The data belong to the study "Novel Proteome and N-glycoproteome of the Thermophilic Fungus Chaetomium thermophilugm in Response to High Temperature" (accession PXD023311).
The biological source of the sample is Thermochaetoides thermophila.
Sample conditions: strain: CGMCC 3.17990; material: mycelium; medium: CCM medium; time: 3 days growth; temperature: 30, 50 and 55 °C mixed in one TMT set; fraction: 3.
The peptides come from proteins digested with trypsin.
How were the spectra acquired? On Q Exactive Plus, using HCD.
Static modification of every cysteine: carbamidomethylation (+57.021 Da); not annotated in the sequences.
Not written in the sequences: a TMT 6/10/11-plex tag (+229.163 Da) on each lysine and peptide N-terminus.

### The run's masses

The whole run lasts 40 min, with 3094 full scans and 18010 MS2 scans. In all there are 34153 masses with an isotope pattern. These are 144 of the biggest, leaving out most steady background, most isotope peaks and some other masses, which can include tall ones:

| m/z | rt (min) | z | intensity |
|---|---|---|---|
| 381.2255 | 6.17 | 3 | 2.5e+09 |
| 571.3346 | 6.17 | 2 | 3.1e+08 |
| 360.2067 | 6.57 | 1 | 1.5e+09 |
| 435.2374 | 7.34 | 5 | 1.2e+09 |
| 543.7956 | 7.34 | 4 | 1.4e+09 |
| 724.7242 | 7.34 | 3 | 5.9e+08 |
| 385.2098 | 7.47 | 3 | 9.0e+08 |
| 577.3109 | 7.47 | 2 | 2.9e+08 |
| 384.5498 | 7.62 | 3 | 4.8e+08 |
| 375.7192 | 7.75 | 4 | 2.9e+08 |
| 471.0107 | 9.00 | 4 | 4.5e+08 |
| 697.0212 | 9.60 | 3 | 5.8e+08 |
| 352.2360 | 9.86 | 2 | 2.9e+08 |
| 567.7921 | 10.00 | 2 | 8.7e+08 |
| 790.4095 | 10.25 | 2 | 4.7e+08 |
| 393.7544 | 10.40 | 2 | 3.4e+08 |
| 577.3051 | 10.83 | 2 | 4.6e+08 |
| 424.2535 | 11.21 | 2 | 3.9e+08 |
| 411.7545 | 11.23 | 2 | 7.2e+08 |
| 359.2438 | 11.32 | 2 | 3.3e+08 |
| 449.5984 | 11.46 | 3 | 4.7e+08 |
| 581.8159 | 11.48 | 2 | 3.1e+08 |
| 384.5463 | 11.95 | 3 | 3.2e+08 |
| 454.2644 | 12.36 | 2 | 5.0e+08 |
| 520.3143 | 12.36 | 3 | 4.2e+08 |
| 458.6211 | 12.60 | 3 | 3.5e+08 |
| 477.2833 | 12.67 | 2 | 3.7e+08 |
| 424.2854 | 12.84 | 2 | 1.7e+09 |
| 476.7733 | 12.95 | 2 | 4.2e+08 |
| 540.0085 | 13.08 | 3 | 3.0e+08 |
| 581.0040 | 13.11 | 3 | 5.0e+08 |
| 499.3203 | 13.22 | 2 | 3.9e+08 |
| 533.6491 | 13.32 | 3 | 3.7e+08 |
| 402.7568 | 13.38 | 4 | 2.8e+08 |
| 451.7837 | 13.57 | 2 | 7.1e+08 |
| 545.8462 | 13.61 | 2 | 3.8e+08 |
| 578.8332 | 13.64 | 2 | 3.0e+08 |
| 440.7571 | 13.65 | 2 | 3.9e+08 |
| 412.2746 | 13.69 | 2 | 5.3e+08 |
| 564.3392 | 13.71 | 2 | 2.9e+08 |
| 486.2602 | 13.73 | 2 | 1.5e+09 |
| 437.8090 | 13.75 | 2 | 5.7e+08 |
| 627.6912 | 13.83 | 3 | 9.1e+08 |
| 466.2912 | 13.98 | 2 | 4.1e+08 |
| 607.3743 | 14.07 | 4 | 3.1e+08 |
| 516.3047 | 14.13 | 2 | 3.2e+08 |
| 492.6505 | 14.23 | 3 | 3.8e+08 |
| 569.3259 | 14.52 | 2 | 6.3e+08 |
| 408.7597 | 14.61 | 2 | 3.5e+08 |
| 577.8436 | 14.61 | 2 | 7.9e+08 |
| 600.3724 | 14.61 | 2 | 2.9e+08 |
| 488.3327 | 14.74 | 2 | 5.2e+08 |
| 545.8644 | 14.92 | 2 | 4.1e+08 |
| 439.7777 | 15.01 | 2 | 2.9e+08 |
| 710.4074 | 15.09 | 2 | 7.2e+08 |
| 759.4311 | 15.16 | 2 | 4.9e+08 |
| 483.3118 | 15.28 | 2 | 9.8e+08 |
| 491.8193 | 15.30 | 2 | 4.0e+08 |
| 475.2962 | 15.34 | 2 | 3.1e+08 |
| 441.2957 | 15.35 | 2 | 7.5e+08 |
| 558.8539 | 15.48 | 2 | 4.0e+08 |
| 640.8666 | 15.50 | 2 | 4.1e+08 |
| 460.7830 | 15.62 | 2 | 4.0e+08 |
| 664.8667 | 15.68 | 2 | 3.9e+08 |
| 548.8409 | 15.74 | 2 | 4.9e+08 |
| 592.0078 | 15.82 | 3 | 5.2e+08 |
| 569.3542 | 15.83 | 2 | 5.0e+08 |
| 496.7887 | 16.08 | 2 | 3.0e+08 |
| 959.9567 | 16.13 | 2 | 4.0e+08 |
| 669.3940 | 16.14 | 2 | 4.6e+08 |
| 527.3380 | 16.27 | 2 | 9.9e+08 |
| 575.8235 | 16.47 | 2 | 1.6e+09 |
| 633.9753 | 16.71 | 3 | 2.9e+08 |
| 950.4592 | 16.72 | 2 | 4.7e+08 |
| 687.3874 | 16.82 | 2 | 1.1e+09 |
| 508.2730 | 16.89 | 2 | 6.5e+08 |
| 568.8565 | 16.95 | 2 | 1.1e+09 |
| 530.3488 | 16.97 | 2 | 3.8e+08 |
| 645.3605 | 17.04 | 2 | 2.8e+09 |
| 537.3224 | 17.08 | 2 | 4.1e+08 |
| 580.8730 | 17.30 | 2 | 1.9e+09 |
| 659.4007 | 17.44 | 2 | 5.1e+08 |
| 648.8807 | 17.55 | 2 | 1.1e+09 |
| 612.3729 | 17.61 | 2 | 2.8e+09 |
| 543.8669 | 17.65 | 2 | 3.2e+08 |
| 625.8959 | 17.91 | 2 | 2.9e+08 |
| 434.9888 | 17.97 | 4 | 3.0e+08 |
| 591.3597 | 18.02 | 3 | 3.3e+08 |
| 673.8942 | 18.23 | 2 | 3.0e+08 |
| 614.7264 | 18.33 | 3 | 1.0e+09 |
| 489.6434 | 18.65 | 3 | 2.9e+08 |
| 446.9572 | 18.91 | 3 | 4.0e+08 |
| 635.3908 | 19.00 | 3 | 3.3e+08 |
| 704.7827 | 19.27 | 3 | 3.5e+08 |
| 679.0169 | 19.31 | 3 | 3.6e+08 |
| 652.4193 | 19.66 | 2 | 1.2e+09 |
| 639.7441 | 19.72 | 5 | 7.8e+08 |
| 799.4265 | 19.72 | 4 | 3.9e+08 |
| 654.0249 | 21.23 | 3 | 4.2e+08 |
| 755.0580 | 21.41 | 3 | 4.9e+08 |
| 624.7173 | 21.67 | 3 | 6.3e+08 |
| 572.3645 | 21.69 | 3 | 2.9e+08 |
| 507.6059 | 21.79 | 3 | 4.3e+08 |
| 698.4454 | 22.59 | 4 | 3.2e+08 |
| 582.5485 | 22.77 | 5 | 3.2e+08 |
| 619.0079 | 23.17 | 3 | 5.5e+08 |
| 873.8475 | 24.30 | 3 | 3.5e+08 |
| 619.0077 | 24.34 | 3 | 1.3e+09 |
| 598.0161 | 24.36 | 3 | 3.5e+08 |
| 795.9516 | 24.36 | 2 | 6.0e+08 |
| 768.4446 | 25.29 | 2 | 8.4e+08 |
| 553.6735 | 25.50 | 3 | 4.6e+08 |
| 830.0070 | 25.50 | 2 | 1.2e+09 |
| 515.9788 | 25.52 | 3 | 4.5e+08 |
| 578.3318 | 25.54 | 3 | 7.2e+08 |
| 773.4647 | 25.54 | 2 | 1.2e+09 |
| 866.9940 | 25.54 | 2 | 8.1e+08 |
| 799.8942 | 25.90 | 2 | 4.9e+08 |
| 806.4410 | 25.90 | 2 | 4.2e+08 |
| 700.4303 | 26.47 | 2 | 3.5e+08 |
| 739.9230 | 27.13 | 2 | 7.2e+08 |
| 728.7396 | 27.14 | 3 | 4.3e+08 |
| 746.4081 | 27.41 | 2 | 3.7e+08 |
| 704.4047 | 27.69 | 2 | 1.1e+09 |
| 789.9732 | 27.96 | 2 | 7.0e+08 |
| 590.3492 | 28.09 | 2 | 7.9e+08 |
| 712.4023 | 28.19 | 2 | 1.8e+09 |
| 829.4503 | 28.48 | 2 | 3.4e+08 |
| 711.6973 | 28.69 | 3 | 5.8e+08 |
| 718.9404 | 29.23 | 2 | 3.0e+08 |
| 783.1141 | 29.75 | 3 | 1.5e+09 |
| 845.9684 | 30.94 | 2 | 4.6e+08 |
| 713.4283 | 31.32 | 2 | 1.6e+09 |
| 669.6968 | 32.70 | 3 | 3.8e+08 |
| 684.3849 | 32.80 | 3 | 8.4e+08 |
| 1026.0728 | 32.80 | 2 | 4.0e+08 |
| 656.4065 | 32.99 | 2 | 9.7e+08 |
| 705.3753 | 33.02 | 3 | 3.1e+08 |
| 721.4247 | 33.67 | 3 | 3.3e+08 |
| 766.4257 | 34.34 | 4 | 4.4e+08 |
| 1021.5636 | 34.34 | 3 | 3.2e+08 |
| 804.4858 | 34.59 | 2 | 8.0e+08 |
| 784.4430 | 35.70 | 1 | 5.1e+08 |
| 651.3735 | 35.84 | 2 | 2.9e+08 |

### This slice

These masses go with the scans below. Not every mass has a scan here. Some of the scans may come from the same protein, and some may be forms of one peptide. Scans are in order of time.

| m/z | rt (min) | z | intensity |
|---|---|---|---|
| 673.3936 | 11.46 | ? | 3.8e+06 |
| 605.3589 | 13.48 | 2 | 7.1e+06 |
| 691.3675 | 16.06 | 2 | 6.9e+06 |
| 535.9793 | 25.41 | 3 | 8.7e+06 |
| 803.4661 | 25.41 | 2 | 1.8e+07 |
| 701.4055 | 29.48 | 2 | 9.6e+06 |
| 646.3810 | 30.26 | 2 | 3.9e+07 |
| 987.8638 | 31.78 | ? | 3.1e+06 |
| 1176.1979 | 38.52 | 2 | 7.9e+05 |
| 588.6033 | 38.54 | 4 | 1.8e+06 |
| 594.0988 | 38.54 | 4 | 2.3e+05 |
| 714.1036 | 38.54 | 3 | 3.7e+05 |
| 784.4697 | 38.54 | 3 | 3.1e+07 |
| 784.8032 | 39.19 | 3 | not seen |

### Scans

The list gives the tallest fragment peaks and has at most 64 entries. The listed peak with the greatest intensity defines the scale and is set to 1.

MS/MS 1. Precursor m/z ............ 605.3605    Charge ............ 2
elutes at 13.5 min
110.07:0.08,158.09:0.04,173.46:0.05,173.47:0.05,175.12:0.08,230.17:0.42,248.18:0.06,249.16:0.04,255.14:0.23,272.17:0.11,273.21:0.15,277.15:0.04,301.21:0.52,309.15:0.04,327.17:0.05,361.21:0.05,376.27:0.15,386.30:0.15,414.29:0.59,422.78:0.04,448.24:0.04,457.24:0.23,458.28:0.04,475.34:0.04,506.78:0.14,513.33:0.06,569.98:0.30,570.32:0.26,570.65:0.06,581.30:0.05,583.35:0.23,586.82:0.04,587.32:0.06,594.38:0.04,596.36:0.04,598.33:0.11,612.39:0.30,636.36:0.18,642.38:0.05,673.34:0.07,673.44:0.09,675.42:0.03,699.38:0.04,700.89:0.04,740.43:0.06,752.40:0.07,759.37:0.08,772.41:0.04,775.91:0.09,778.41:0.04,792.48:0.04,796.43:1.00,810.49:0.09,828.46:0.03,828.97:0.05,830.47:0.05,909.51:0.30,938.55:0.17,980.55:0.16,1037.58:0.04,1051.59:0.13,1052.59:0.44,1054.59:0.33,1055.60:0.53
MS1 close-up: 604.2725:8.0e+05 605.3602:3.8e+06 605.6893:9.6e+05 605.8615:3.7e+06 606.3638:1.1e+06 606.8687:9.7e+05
Annotated peaks: 175.12 [y(1)], 272.17 [y(2)], 598.33 [y(5)], 699.38 [y(6)], 796.43 [y(7)], 909.51 [y(8)], 301.21 [b(1)], 414.29 [b(2)], 612.39 [b(4)], 810.49 [b(6)], 938.55 [b(7)], 158.09 [y(1)-NH3], 255.14 [y(2)-NH3], 581.30 [y(5)-NH3], 778.41 [y(7)-H2O], 594.38 [b(4)-H2O], 792.48 [b(6)-H2O], 273.21 [a(1)], 386.30 [a(2)], 596.36 [p-H2O²⁺], 309.15 [internal PTQ-H2O], 327.17 [internal PTQ], 230.17 [tag ion]
Peptide matches:
#1 ALPTPTQPR | 99%
From: Arrestin-like N-terminal domain-containing protein (CTHT_0063780, G0SEH6, Chaetomium thermophilum)

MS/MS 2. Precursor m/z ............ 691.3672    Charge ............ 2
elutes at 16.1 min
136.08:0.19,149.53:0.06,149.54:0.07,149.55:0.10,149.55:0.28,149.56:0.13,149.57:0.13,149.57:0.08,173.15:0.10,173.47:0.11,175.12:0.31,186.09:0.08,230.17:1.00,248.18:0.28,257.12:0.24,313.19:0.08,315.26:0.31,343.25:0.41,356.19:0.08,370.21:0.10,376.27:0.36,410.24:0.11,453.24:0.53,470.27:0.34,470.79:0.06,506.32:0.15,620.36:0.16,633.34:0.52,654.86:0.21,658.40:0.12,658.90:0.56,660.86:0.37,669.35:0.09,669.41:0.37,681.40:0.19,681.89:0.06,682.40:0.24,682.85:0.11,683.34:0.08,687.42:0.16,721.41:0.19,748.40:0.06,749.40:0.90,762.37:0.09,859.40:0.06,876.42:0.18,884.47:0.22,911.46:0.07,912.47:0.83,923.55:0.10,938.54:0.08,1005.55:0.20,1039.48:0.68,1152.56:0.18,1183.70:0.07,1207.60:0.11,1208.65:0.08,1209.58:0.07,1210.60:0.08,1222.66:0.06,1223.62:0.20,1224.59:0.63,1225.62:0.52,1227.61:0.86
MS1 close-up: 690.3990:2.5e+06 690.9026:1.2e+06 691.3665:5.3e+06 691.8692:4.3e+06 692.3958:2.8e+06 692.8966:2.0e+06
Annotated peaks: 175.12 [y(1)], 470.27 [y(4)], 633.34 [y(5)], 762.37 [y(6)], 876.42 [y(7)], 1039.48 [y(8)], 343.25 [b(1)], 506.32 [b(2)], 620.36 [b(3)], 749.40 [b(4)], 912.47 [b(5)], 356.19 [y(3)-NH3], 453.24 [y(4)-NH3], 859.40 [y(7)-NH3], 315.26 [a(1)], 721.41 [a(4)], 884.47 [a(5)], 682.85 [p-NH3²⁺], 136.08 [immonium Y], 230.17 [tag ion]
Peptide matches:
#1 IYNEYPPTR | 99%
From: Proteasome subunit alpha type (CTHT_0013890, G0S1K1, Chaetomium thermophilum)

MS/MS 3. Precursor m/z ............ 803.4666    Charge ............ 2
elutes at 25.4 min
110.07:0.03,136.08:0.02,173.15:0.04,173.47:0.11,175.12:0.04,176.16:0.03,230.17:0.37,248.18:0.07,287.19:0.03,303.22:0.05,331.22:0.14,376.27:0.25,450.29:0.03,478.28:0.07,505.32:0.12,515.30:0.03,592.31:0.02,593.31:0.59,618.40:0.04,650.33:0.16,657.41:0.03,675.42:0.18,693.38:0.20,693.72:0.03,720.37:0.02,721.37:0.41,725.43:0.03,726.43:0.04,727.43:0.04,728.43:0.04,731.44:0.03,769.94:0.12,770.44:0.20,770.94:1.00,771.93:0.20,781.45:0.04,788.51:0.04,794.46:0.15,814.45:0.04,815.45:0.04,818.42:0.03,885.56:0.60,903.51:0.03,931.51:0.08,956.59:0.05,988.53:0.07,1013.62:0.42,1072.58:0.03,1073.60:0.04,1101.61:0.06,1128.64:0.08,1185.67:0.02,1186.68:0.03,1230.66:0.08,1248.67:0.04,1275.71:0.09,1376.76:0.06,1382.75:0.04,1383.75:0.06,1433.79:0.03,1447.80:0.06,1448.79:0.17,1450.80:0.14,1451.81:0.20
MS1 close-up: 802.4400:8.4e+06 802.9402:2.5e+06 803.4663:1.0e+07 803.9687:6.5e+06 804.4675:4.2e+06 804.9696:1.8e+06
Annotated peaks: 376.27 [y(1)], 505.32 [y(2)], 618.40 [y(3)], 675.42 [y(4)], 788.51 [y(5)], 885.56 [y(6)], 956.59 [y(7)], 1013.62 [y(8)], 1128.64 [y(9)], 1275.71 [y(10)], 331.22 [b(1)], 478.28 [b(2)], 593.31 [b(3)], 650.33 [b(4)], 721.37 [b(5)], 818.42 [b(6)], 931.51 [b(7)], 988.53 [b(8)], 1101.61 [b(9)], 1230.66 [b(10)], 657.41 [y(4)-H2O], 303.22 [a(1)], 450.29 [a(2)], 693.38 [a(5)], 903.51 [a(7)], 794.46 [p-H2O²⁺], 230.17 [tag ion]
Peptide matches:
#1 TFDGAPLGLEK | 99%
From: Anaphase-promoting complex subunit 4-like WD40 domain-containing protein (CTHT_0047230, G0S9U7, Chaetomium thermophilum)

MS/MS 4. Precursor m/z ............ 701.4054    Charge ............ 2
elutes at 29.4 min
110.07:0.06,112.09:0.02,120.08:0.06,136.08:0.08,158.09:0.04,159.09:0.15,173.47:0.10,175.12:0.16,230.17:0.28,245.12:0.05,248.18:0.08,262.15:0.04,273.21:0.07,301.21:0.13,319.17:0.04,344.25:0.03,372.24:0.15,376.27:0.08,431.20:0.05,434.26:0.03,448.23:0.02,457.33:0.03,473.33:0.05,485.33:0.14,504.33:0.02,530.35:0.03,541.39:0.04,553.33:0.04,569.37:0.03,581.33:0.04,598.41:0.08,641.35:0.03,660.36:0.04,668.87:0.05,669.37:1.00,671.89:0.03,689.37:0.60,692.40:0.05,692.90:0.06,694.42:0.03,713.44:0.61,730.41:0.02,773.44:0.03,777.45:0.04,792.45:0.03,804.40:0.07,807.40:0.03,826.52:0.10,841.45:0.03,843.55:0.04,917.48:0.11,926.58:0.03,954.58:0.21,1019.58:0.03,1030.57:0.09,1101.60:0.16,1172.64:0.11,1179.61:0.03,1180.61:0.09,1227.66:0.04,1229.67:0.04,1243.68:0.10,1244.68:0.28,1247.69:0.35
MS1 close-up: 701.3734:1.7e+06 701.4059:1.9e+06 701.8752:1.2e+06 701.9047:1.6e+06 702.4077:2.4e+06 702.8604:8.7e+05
Annotated peaks: 175.12 [y(1)], 262.15 [y(2)], 448.23 [y(3)], 689.37 [y(5)], 804.40 [y(6)], 917.48 [y(7)], 1030.57 [y(8)], 1101.60 [y(9)], 301.21 [b(1)], 372.24 [b(2)], 485.33 [b(3)], 598.41 [b(4)], 713.44 [b(5)], 826.52 [b(6)], 954.58 [b(7)], 158.09 [y(1)-NH3], 245.12 [y(2)-NH3], 431.20 [y(3)-NH3], 273.21 [a(1)], 344.25 [a(2)], 457.33 [a(3)], 926.58 [a(7)], 692.40 [p-H2O²⁺], 112.09 [immonium R-NH3], 159.09 [immonium W], 230.17 [tag ion], 692.90 [p-H2O²⁺ M+1]
Peptide matches:
#1 AAILDLQWSR | 99%
From: Anaphase-promoting complex subunit 4-like WD40 domain-containing protein (CTHT_0047230, G0S9U7, Chaetomium thermophilum)

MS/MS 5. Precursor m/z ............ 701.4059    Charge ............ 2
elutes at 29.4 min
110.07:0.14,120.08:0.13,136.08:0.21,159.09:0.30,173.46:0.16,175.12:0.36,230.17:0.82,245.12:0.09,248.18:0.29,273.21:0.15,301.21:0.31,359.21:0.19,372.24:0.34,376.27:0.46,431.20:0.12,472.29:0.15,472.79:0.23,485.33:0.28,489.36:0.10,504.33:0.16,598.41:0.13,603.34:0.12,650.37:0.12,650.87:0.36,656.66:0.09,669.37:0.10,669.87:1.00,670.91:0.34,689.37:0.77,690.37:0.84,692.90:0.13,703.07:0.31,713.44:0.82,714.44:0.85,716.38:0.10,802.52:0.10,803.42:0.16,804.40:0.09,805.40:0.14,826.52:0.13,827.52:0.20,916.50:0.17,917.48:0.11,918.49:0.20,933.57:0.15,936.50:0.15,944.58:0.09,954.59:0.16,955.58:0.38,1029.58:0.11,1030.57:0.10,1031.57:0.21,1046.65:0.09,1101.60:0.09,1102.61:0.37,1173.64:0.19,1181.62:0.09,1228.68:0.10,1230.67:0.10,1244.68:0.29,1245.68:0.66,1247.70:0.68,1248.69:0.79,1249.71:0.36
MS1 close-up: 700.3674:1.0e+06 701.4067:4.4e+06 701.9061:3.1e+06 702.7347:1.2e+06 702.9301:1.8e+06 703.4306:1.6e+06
Same precursor as scan 4 and at about the same time. Recurring here: that scan's b(6), b(7), y(1), y(5), y(6), y(7), y(8) and y(9).
Annotated peaks: 175.12 [y(1)], 689.37 [y(5)], 804.40 [y(6)], 917.48 [y(7)], 1030.57 [y(8)], 1101.60 [y(9)], 301.21 [b(1)], 372.24 [b(2)], 485.33 [b(3)], 598.41 [b(4)], 713.44 [b(5)], 826.52 [b(6)], 954.59 [b(7)], 245.12 [y(2)-NH3], 431.20 [y(3)-NH3], 273.21 [a(1)], 159.09 [immonium W], 230.17 [tag ion]
Peptide matches:
#1 AAILDLQWSR | 99%
From: Anaphase-promoting complex subunit 4-like WD40 domain-containing protein (CTHT_0047230, G0S9U7, Chaetomium thermophilum)

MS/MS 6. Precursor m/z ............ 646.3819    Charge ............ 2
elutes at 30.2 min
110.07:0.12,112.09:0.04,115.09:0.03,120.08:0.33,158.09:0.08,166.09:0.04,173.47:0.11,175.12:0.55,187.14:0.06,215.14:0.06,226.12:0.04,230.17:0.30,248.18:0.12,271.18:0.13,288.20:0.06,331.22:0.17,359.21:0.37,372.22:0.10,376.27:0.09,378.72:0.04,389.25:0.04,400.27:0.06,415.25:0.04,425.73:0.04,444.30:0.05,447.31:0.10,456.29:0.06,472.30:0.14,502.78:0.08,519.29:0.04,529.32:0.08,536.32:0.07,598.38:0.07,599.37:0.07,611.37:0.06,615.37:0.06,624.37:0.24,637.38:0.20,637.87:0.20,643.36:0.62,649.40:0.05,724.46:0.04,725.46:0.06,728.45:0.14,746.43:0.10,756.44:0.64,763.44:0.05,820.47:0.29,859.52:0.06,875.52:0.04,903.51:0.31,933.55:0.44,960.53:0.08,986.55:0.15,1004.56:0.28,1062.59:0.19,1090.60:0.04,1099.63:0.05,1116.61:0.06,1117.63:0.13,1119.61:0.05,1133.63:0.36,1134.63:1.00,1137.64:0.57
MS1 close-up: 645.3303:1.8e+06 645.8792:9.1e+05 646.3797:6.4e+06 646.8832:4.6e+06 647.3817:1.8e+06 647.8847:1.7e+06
Annotated peaks: 175.12 [y(1)], 288.20 [y(2)], 389.25 [y(3)], 536.32 [y(4)], 649.40 [y(5)], 763.44 [y(6)], 820.47 [y(7)], 933.55 [y(8)], 359.21 [b(1)], 472.30 [b(2)], 529.32 [b(3)], 643.36 [b(4)], 756.44 [b(5)], 903.51 [b(6)], 1004.56 [b(7)], 158.09 [y(1)-NH3], 271.18 [y(2)-NH3], 372.22 [y(3)-NH3], 519.29 [y(4)-NH3], 986.55 [b(7)-H2O], 1099.63 [b(8)-H2O], 331.22 [a(1)], 444.30 [a(2)], 615.37 [a(4)], 728.45 [a(5)], 875.52 [a(6)], 637.38 [p-H2O²⁺], 187.14 [internal TL-CO], 215.14 [internal TL], 112.09 [immonium R-NH3], 120.08 [immonium F], 230.17 [tag ion], 637.87 [p-H2O²⁺ M+1]
Peptide matches:
#1 ELGNIFTLR | 99%
From: Putative 2 iron, 2 sulfur cluster binding protein (CTHT_0047550, G0S9X8, Chaetomium thermophilum)

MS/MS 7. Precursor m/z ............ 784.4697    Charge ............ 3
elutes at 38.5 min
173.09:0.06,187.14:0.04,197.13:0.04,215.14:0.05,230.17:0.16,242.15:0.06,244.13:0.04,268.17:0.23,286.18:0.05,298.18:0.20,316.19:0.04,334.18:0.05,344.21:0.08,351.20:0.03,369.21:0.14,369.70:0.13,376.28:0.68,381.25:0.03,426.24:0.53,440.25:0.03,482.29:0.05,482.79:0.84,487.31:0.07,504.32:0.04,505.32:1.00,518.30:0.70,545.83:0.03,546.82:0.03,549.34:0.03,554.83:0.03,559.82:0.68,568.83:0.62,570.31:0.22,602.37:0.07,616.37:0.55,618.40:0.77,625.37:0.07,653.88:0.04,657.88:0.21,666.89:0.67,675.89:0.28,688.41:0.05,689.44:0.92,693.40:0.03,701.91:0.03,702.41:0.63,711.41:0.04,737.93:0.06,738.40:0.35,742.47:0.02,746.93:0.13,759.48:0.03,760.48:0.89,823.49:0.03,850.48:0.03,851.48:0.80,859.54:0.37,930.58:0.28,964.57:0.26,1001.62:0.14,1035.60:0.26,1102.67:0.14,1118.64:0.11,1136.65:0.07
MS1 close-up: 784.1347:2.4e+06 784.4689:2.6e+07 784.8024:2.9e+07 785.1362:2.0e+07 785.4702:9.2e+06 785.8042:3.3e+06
Annotated peaks: 376.28 [y(1)], 505.32 [y(2)], 618.40 [y(3)], 689.44 [y(4)], 760.48 [y(5)], 859.54 [y(6)], 930.58 [y(7)], 1001.62 [y(8)], 1102.67 [y(9)], 344.21 [b(1)], 570.31 [b(3)], 738.40 [b(5)], 851.48 [b(6)], 964.57 [b(7)], 1035.60 [b(8)], 1136.65 [b(9)], 487.31 [y(2)-H2O], 742.47 [y(5)-H2O], 1118.64 [b(9)-H2O], 823.49 [a(6)], 173.09 [internal AT], 187.14 [internal TL-CO], 197.13 [internal TL-H2O], 215.14 [internal TL], 242.15 [internal AAV], 244.13 [internal TAA], 268.17 [internal LAT-H2O], 286.18 [internal LAT], 298.18 [internal TLT-H2O], 316.19 [internal TLT], 230.17 [tag ion]
Peptide matches:
#1 NPEPALLATLTAAVAALEK | 99%
From: Putative ER to golgi transport protein (CTHT_0017030, G0S2F3, Chaetomium thermophilum)

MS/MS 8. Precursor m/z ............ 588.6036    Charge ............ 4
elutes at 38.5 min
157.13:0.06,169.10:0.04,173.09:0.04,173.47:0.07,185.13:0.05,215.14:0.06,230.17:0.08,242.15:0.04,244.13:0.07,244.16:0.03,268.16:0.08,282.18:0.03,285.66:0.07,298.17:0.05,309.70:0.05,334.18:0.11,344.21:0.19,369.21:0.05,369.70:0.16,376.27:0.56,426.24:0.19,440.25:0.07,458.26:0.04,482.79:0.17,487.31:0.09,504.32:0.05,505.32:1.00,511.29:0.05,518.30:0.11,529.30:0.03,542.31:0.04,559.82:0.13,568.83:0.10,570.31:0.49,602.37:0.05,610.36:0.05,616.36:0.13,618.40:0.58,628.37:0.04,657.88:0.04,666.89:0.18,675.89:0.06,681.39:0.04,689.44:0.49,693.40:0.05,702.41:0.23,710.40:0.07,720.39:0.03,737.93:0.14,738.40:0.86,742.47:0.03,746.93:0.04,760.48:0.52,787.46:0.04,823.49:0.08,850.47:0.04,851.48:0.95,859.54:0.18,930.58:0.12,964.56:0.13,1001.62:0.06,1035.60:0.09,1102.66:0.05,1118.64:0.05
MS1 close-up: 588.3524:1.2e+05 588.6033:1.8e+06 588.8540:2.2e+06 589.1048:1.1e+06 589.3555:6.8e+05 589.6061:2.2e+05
Same neutral mass as scan 7, at another charge and at about the same time. The peaks in common include scan 7's y(2), y(3), y(4), y(5), y(6), y(7), y(8) and y(9).
Annotated peaks: 376.27 [y(1)], 505.32 [y(2)], 618.40 [y(3)], 309.70 [y(3)²⁺], 689.44 [y(4)], 760.48 [y(5)], 859.54 [y(6)], 930.58 [y(7)], 1001.62 [y(8)], 1102.66 [y(9)], 344.21 [b(1)], 570.31 [b(3)], 738.40 [b(5)], 851.48 [b(6)], 964.56 [b(7)], 1035.60 [b(8)], 487.31 [y(2)-H2O], 244.16 [y(2)-H2O²⁺], 742.47 [y(5)-H2O], 720.39 [b(5)-H2O], 1118.64 [b(9)-H2O], 542.31 [a(3)], 710.40 [a(5)], 823.49 [a(6)], 157.13 [internal AL-CO], 169.10 [internal PA], 173.09 [internal AT], 185.13 [internal AL], 215.14 [internal TL], 242.15 [internal AAV], 244.13 [internal TAA], 282.18 [internal PAL], 230.17 [tag ion]
Peptide matches:
#1 NPEPALLATLTAAVAALEK | 99%
From: Putative ER to golgi transport protein (CTHT_0017030, G0S2F3, Chaetomium thermophilum)

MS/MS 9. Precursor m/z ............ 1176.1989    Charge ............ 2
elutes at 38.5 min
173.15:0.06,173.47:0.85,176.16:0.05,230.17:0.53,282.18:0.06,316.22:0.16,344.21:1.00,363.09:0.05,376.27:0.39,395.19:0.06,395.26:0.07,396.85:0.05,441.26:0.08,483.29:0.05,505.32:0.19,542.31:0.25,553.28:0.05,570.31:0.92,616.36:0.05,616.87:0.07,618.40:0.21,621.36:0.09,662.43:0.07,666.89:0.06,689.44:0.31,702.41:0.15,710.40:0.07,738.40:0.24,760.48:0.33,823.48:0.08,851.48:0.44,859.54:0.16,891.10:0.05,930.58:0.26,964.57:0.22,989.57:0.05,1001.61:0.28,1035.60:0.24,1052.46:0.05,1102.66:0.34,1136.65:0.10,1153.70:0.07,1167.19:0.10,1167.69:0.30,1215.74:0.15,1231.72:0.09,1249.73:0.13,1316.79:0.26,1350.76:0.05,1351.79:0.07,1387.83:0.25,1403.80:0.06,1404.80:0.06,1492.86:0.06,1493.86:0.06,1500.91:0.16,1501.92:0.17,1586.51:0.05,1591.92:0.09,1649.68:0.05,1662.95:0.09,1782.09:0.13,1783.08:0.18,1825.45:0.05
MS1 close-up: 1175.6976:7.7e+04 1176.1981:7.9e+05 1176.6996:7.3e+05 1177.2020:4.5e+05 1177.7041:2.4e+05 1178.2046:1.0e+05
The same neutral mass as scan 8, in a different charge state and at about the same time. The peaks in common include that scan's y(2), y(3), y(4), y(5), y(6), y(7), y(8) and y(9).
Annotated peaks: 376.27 [y(1)], 505.32 [y(2)], 618.40 [y(3)], 689.44 [y(4)], 760.48 [y(5)], 859.54 [y(6)], 930.58 [y(7)], 1001.61 [y(8)], 1102.66 [y(9)], 1215.74 [y(10)], 1316.79 [y(11)], 1387.83 [y(12)], 1500.91 [y(13)], 1782.09 [y(16)], 344.21 [b(1)], 441.26 [b(2)], 570.31 [b(3)], 738.40 [b(5)], 851.48 [b(6)], 964.57 [b(7)], 1035.60 [b(8)], 1136.65 [b(9)], 1249.73 [b(10)], 1492.86 [b(13)], 1591.92 [b(14)], 1662.95 [b(15)], 553.28 [b(3)-NH3], 1231.72 [b(10)-H2O], 1403.80 [b(12)-H2O], 1404.80 [b(12)-NH3], 316.22 [a(1)], 542.31 [a(3)], 710.40 [a(5)], 823.48 [a(6)], 1167.19 [p-H2O²⁺], 1167.69 [p-NH3²⁺], 282.18 [internal PAL], 395.19 [internal PEPA], 395.26 [internal PALL], 621.36 [internal PEPALL], 230.17 [tag ion], 1493.86 [b(13) M+1], 1501.92 [y(13) M+1]
Peptide matches:
#1 NPEPALLATLTAAVAALEK | 99%
From: Putative ER to golgi transport protein (CTHT_0017030, G0S2F3, Chaetomium thermophilum)

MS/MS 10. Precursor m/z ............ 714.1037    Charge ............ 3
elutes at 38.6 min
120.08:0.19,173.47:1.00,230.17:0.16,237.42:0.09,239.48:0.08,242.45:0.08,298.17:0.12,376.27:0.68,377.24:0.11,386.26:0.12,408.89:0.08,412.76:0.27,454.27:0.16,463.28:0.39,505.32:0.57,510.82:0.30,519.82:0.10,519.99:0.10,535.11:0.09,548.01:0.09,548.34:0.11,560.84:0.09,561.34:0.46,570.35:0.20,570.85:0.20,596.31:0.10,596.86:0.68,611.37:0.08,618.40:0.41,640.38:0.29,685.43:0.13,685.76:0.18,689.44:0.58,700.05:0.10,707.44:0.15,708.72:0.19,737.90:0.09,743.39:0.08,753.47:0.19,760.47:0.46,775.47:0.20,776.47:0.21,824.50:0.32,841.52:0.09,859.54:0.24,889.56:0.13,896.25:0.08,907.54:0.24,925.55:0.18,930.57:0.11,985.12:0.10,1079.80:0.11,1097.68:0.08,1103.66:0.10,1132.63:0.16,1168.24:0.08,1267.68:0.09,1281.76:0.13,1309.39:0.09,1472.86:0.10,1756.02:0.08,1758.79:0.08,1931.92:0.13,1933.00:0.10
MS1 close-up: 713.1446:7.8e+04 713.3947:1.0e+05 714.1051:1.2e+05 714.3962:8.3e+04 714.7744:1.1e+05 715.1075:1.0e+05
Relative to scan 9, this peptide measures about 211.09 Da lighter. The two peak together, so the shorter may have broken off the longer in the ion source. The peaks in common include scan 9's y(1), y(2), y(3), y(4), y(5), y(6) and y(7). Shifted by that mass: that scan's b(6) to 640.38 (b(4) here), b(7) to 753.47 (b(5) here), b(8) to 824.50 (b(6) here), b(9) to 925.55 (b(7) here), b(13) to 1281.76 (b(11) here).
Annotated peaks: 376.27 [y(1)], 505.32 [y(2)], 618.40 [y(3)], 689.44 [y(4)], 760.47 [y(5)], 859.54 [y(6)], 930.57 [y(7)], 640.38 [b(4)], 753.47 [b(5)], 824.50 [b(6)], 925.55 [b(7)], 1281.76 [b(11)], 907.54 [b(7)-H2O], 230.17 [tag ion]
Peptide matches:
#1 EPALLATLTAAVAALEK | 99%
From: Putative ER to golgi transport protein (CTHT_0017030, G0S2F3, Chaetomium thermophilum)

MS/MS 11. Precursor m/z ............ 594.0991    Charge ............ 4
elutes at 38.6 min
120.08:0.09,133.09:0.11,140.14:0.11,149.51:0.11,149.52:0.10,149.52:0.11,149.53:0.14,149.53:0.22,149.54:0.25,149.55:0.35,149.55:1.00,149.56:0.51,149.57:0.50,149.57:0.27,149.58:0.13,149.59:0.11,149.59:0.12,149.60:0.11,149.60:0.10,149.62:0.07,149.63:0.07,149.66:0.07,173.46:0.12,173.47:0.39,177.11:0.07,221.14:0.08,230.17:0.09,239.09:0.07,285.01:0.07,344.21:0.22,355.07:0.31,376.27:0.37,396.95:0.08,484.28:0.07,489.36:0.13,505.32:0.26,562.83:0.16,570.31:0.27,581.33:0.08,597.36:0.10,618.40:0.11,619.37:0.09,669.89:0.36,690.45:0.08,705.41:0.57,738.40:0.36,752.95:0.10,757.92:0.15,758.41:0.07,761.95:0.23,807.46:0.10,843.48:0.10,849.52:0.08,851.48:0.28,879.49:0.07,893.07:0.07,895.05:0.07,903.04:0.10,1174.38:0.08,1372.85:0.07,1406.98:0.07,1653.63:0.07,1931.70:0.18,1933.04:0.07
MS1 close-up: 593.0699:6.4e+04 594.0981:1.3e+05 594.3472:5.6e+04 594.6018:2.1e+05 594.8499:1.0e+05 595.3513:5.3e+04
Annotated peaks: nothing assigned
Peptide matches: not identified

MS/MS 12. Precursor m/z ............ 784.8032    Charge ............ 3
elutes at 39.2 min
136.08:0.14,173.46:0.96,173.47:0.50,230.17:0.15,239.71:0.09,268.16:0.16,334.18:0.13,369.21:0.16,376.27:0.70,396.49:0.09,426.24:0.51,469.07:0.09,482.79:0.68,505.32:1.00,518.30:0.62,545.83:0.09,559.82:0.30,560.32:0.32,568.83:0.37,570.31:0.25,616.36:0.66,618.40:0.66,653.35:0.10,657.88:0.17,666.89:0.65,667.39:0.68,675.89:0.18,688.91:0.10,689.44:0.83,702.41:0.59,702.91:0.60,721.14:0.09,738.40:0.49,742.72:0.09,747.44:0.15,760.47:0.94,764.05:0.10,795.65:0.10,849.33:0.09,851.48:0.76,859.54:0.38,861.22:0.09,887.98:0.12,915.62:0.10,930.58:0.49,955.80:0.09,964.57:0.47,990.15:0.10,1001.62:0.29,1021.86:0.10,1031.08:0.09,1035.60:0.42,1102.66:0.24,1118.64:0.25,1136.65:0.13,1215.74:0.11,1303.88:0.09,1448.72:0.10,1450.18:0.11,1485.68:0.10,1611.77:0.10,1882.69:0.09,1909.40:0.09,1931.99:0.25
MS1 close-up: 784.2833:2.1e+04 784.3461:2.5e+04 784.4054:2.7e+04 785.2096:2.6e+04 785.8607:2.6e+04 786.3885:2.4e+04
Annotated peaks: 376.27 [y(1)], 505.32 [y(2)], 618.40 [y(3)], 689.44 [y(4)], 760.47 [y(5)], 859.54 [y(6)], 930.58 [y(7)], 1001.62 [y(8)], 1102.66 [y(9)], 1215.74 [y(10)], 570.31 [b(3)], 738.40 [b(5)], 851.48 [b(6)], 964.57 [b(7)], 1035.60 [b(8)], 1136.65 [b(9)], 1118.64 [b(9)-H2O], 230.17 [tag ion]
Peptide matches:
#1 NPEPALLATLTAAVAALEK as its M+1 isotope | 99%
From: Putative ER to golgi transport protein (CTHT_0017030, G0S2F3, Chaetomium thermophilum)

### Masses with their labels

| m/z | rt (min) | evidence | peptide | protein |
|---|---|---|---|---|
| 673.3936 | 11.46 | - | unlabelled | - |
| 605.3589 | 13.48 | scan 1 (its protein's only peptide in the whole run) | ALPTPTQPR | Arrestin-like N-terminal domain-containing protein (G0SEH6) (rests on one peptide) |
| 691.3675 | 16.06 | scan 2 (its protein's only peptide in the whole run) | IYNEYPPTR | Proteasome subunit alpha type (G0S1K1) (rests on one peptide) |
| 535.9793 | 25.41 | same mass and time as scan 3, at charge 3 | TFDGAPLGLEK | Anaphase-promoting complex subunit 4-like WD40 domain-containing protein (G0S9U7) |
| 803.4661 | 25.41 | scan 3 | TFDGAPLGLEK | Anaphase-promoting complex subunit 4-like WD40 domain-containing protein (G0S9U7) |
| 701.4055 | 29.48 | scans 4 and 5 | AAILDLQWSR | Anaphase-promoting complex subunit 4-like WD40 domain-containing protein (G0S9U7) |
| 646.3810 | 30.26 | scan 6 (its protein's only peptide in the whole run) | ELGNIFTLR | Putative 2 iron, 2 sulfur cluster binding protein (G0S9X8) (rests on one peptide) |
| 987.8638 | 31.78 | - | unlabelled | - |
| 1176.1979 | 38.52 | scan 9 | NPEPALLATLTAAVAALEK | Putative ER to golgi transport protein (G0S2F3) |
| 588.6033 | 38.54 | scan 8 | NPEPALLATLTAAVAALEK | Putative ER to golgi transport protein (G0S2F3) |
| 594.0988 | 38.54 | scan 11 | unlabelled | - |
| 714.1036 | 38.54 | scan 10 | EPALLATLTAAVAALEK | Putative ER to golgi transport protein (G0S2F3) |
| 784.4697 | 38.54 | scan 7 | NPEPALLATLTAAVAALEK | Putative ER to golgi transport protein (G0S2F3) |
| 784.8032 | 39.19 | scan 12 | NPEPALLATLTAAVAALEK as its M+1 isotope | Putative ER to golgi transport protein (G0S2F3) |

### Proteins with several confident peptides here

- Scans 3, 4 and 5: 2 peptides of Anaphase-promoting complex subunit 4-like WD40 domain-containing protein (CTHT_0047230, G0S9U7, Chaetomium thermophilum). These scans cover residues 104-113 and 270-280 of its 352 residues.
- Scans 7, 8, 9, 10 and 12: 2 peptides of Putative ER to golgi transport protein (CTHT_0017030, G0S2F3, Chaetomium thermophilum). These scans cover residues 470-488 of its 992 residues.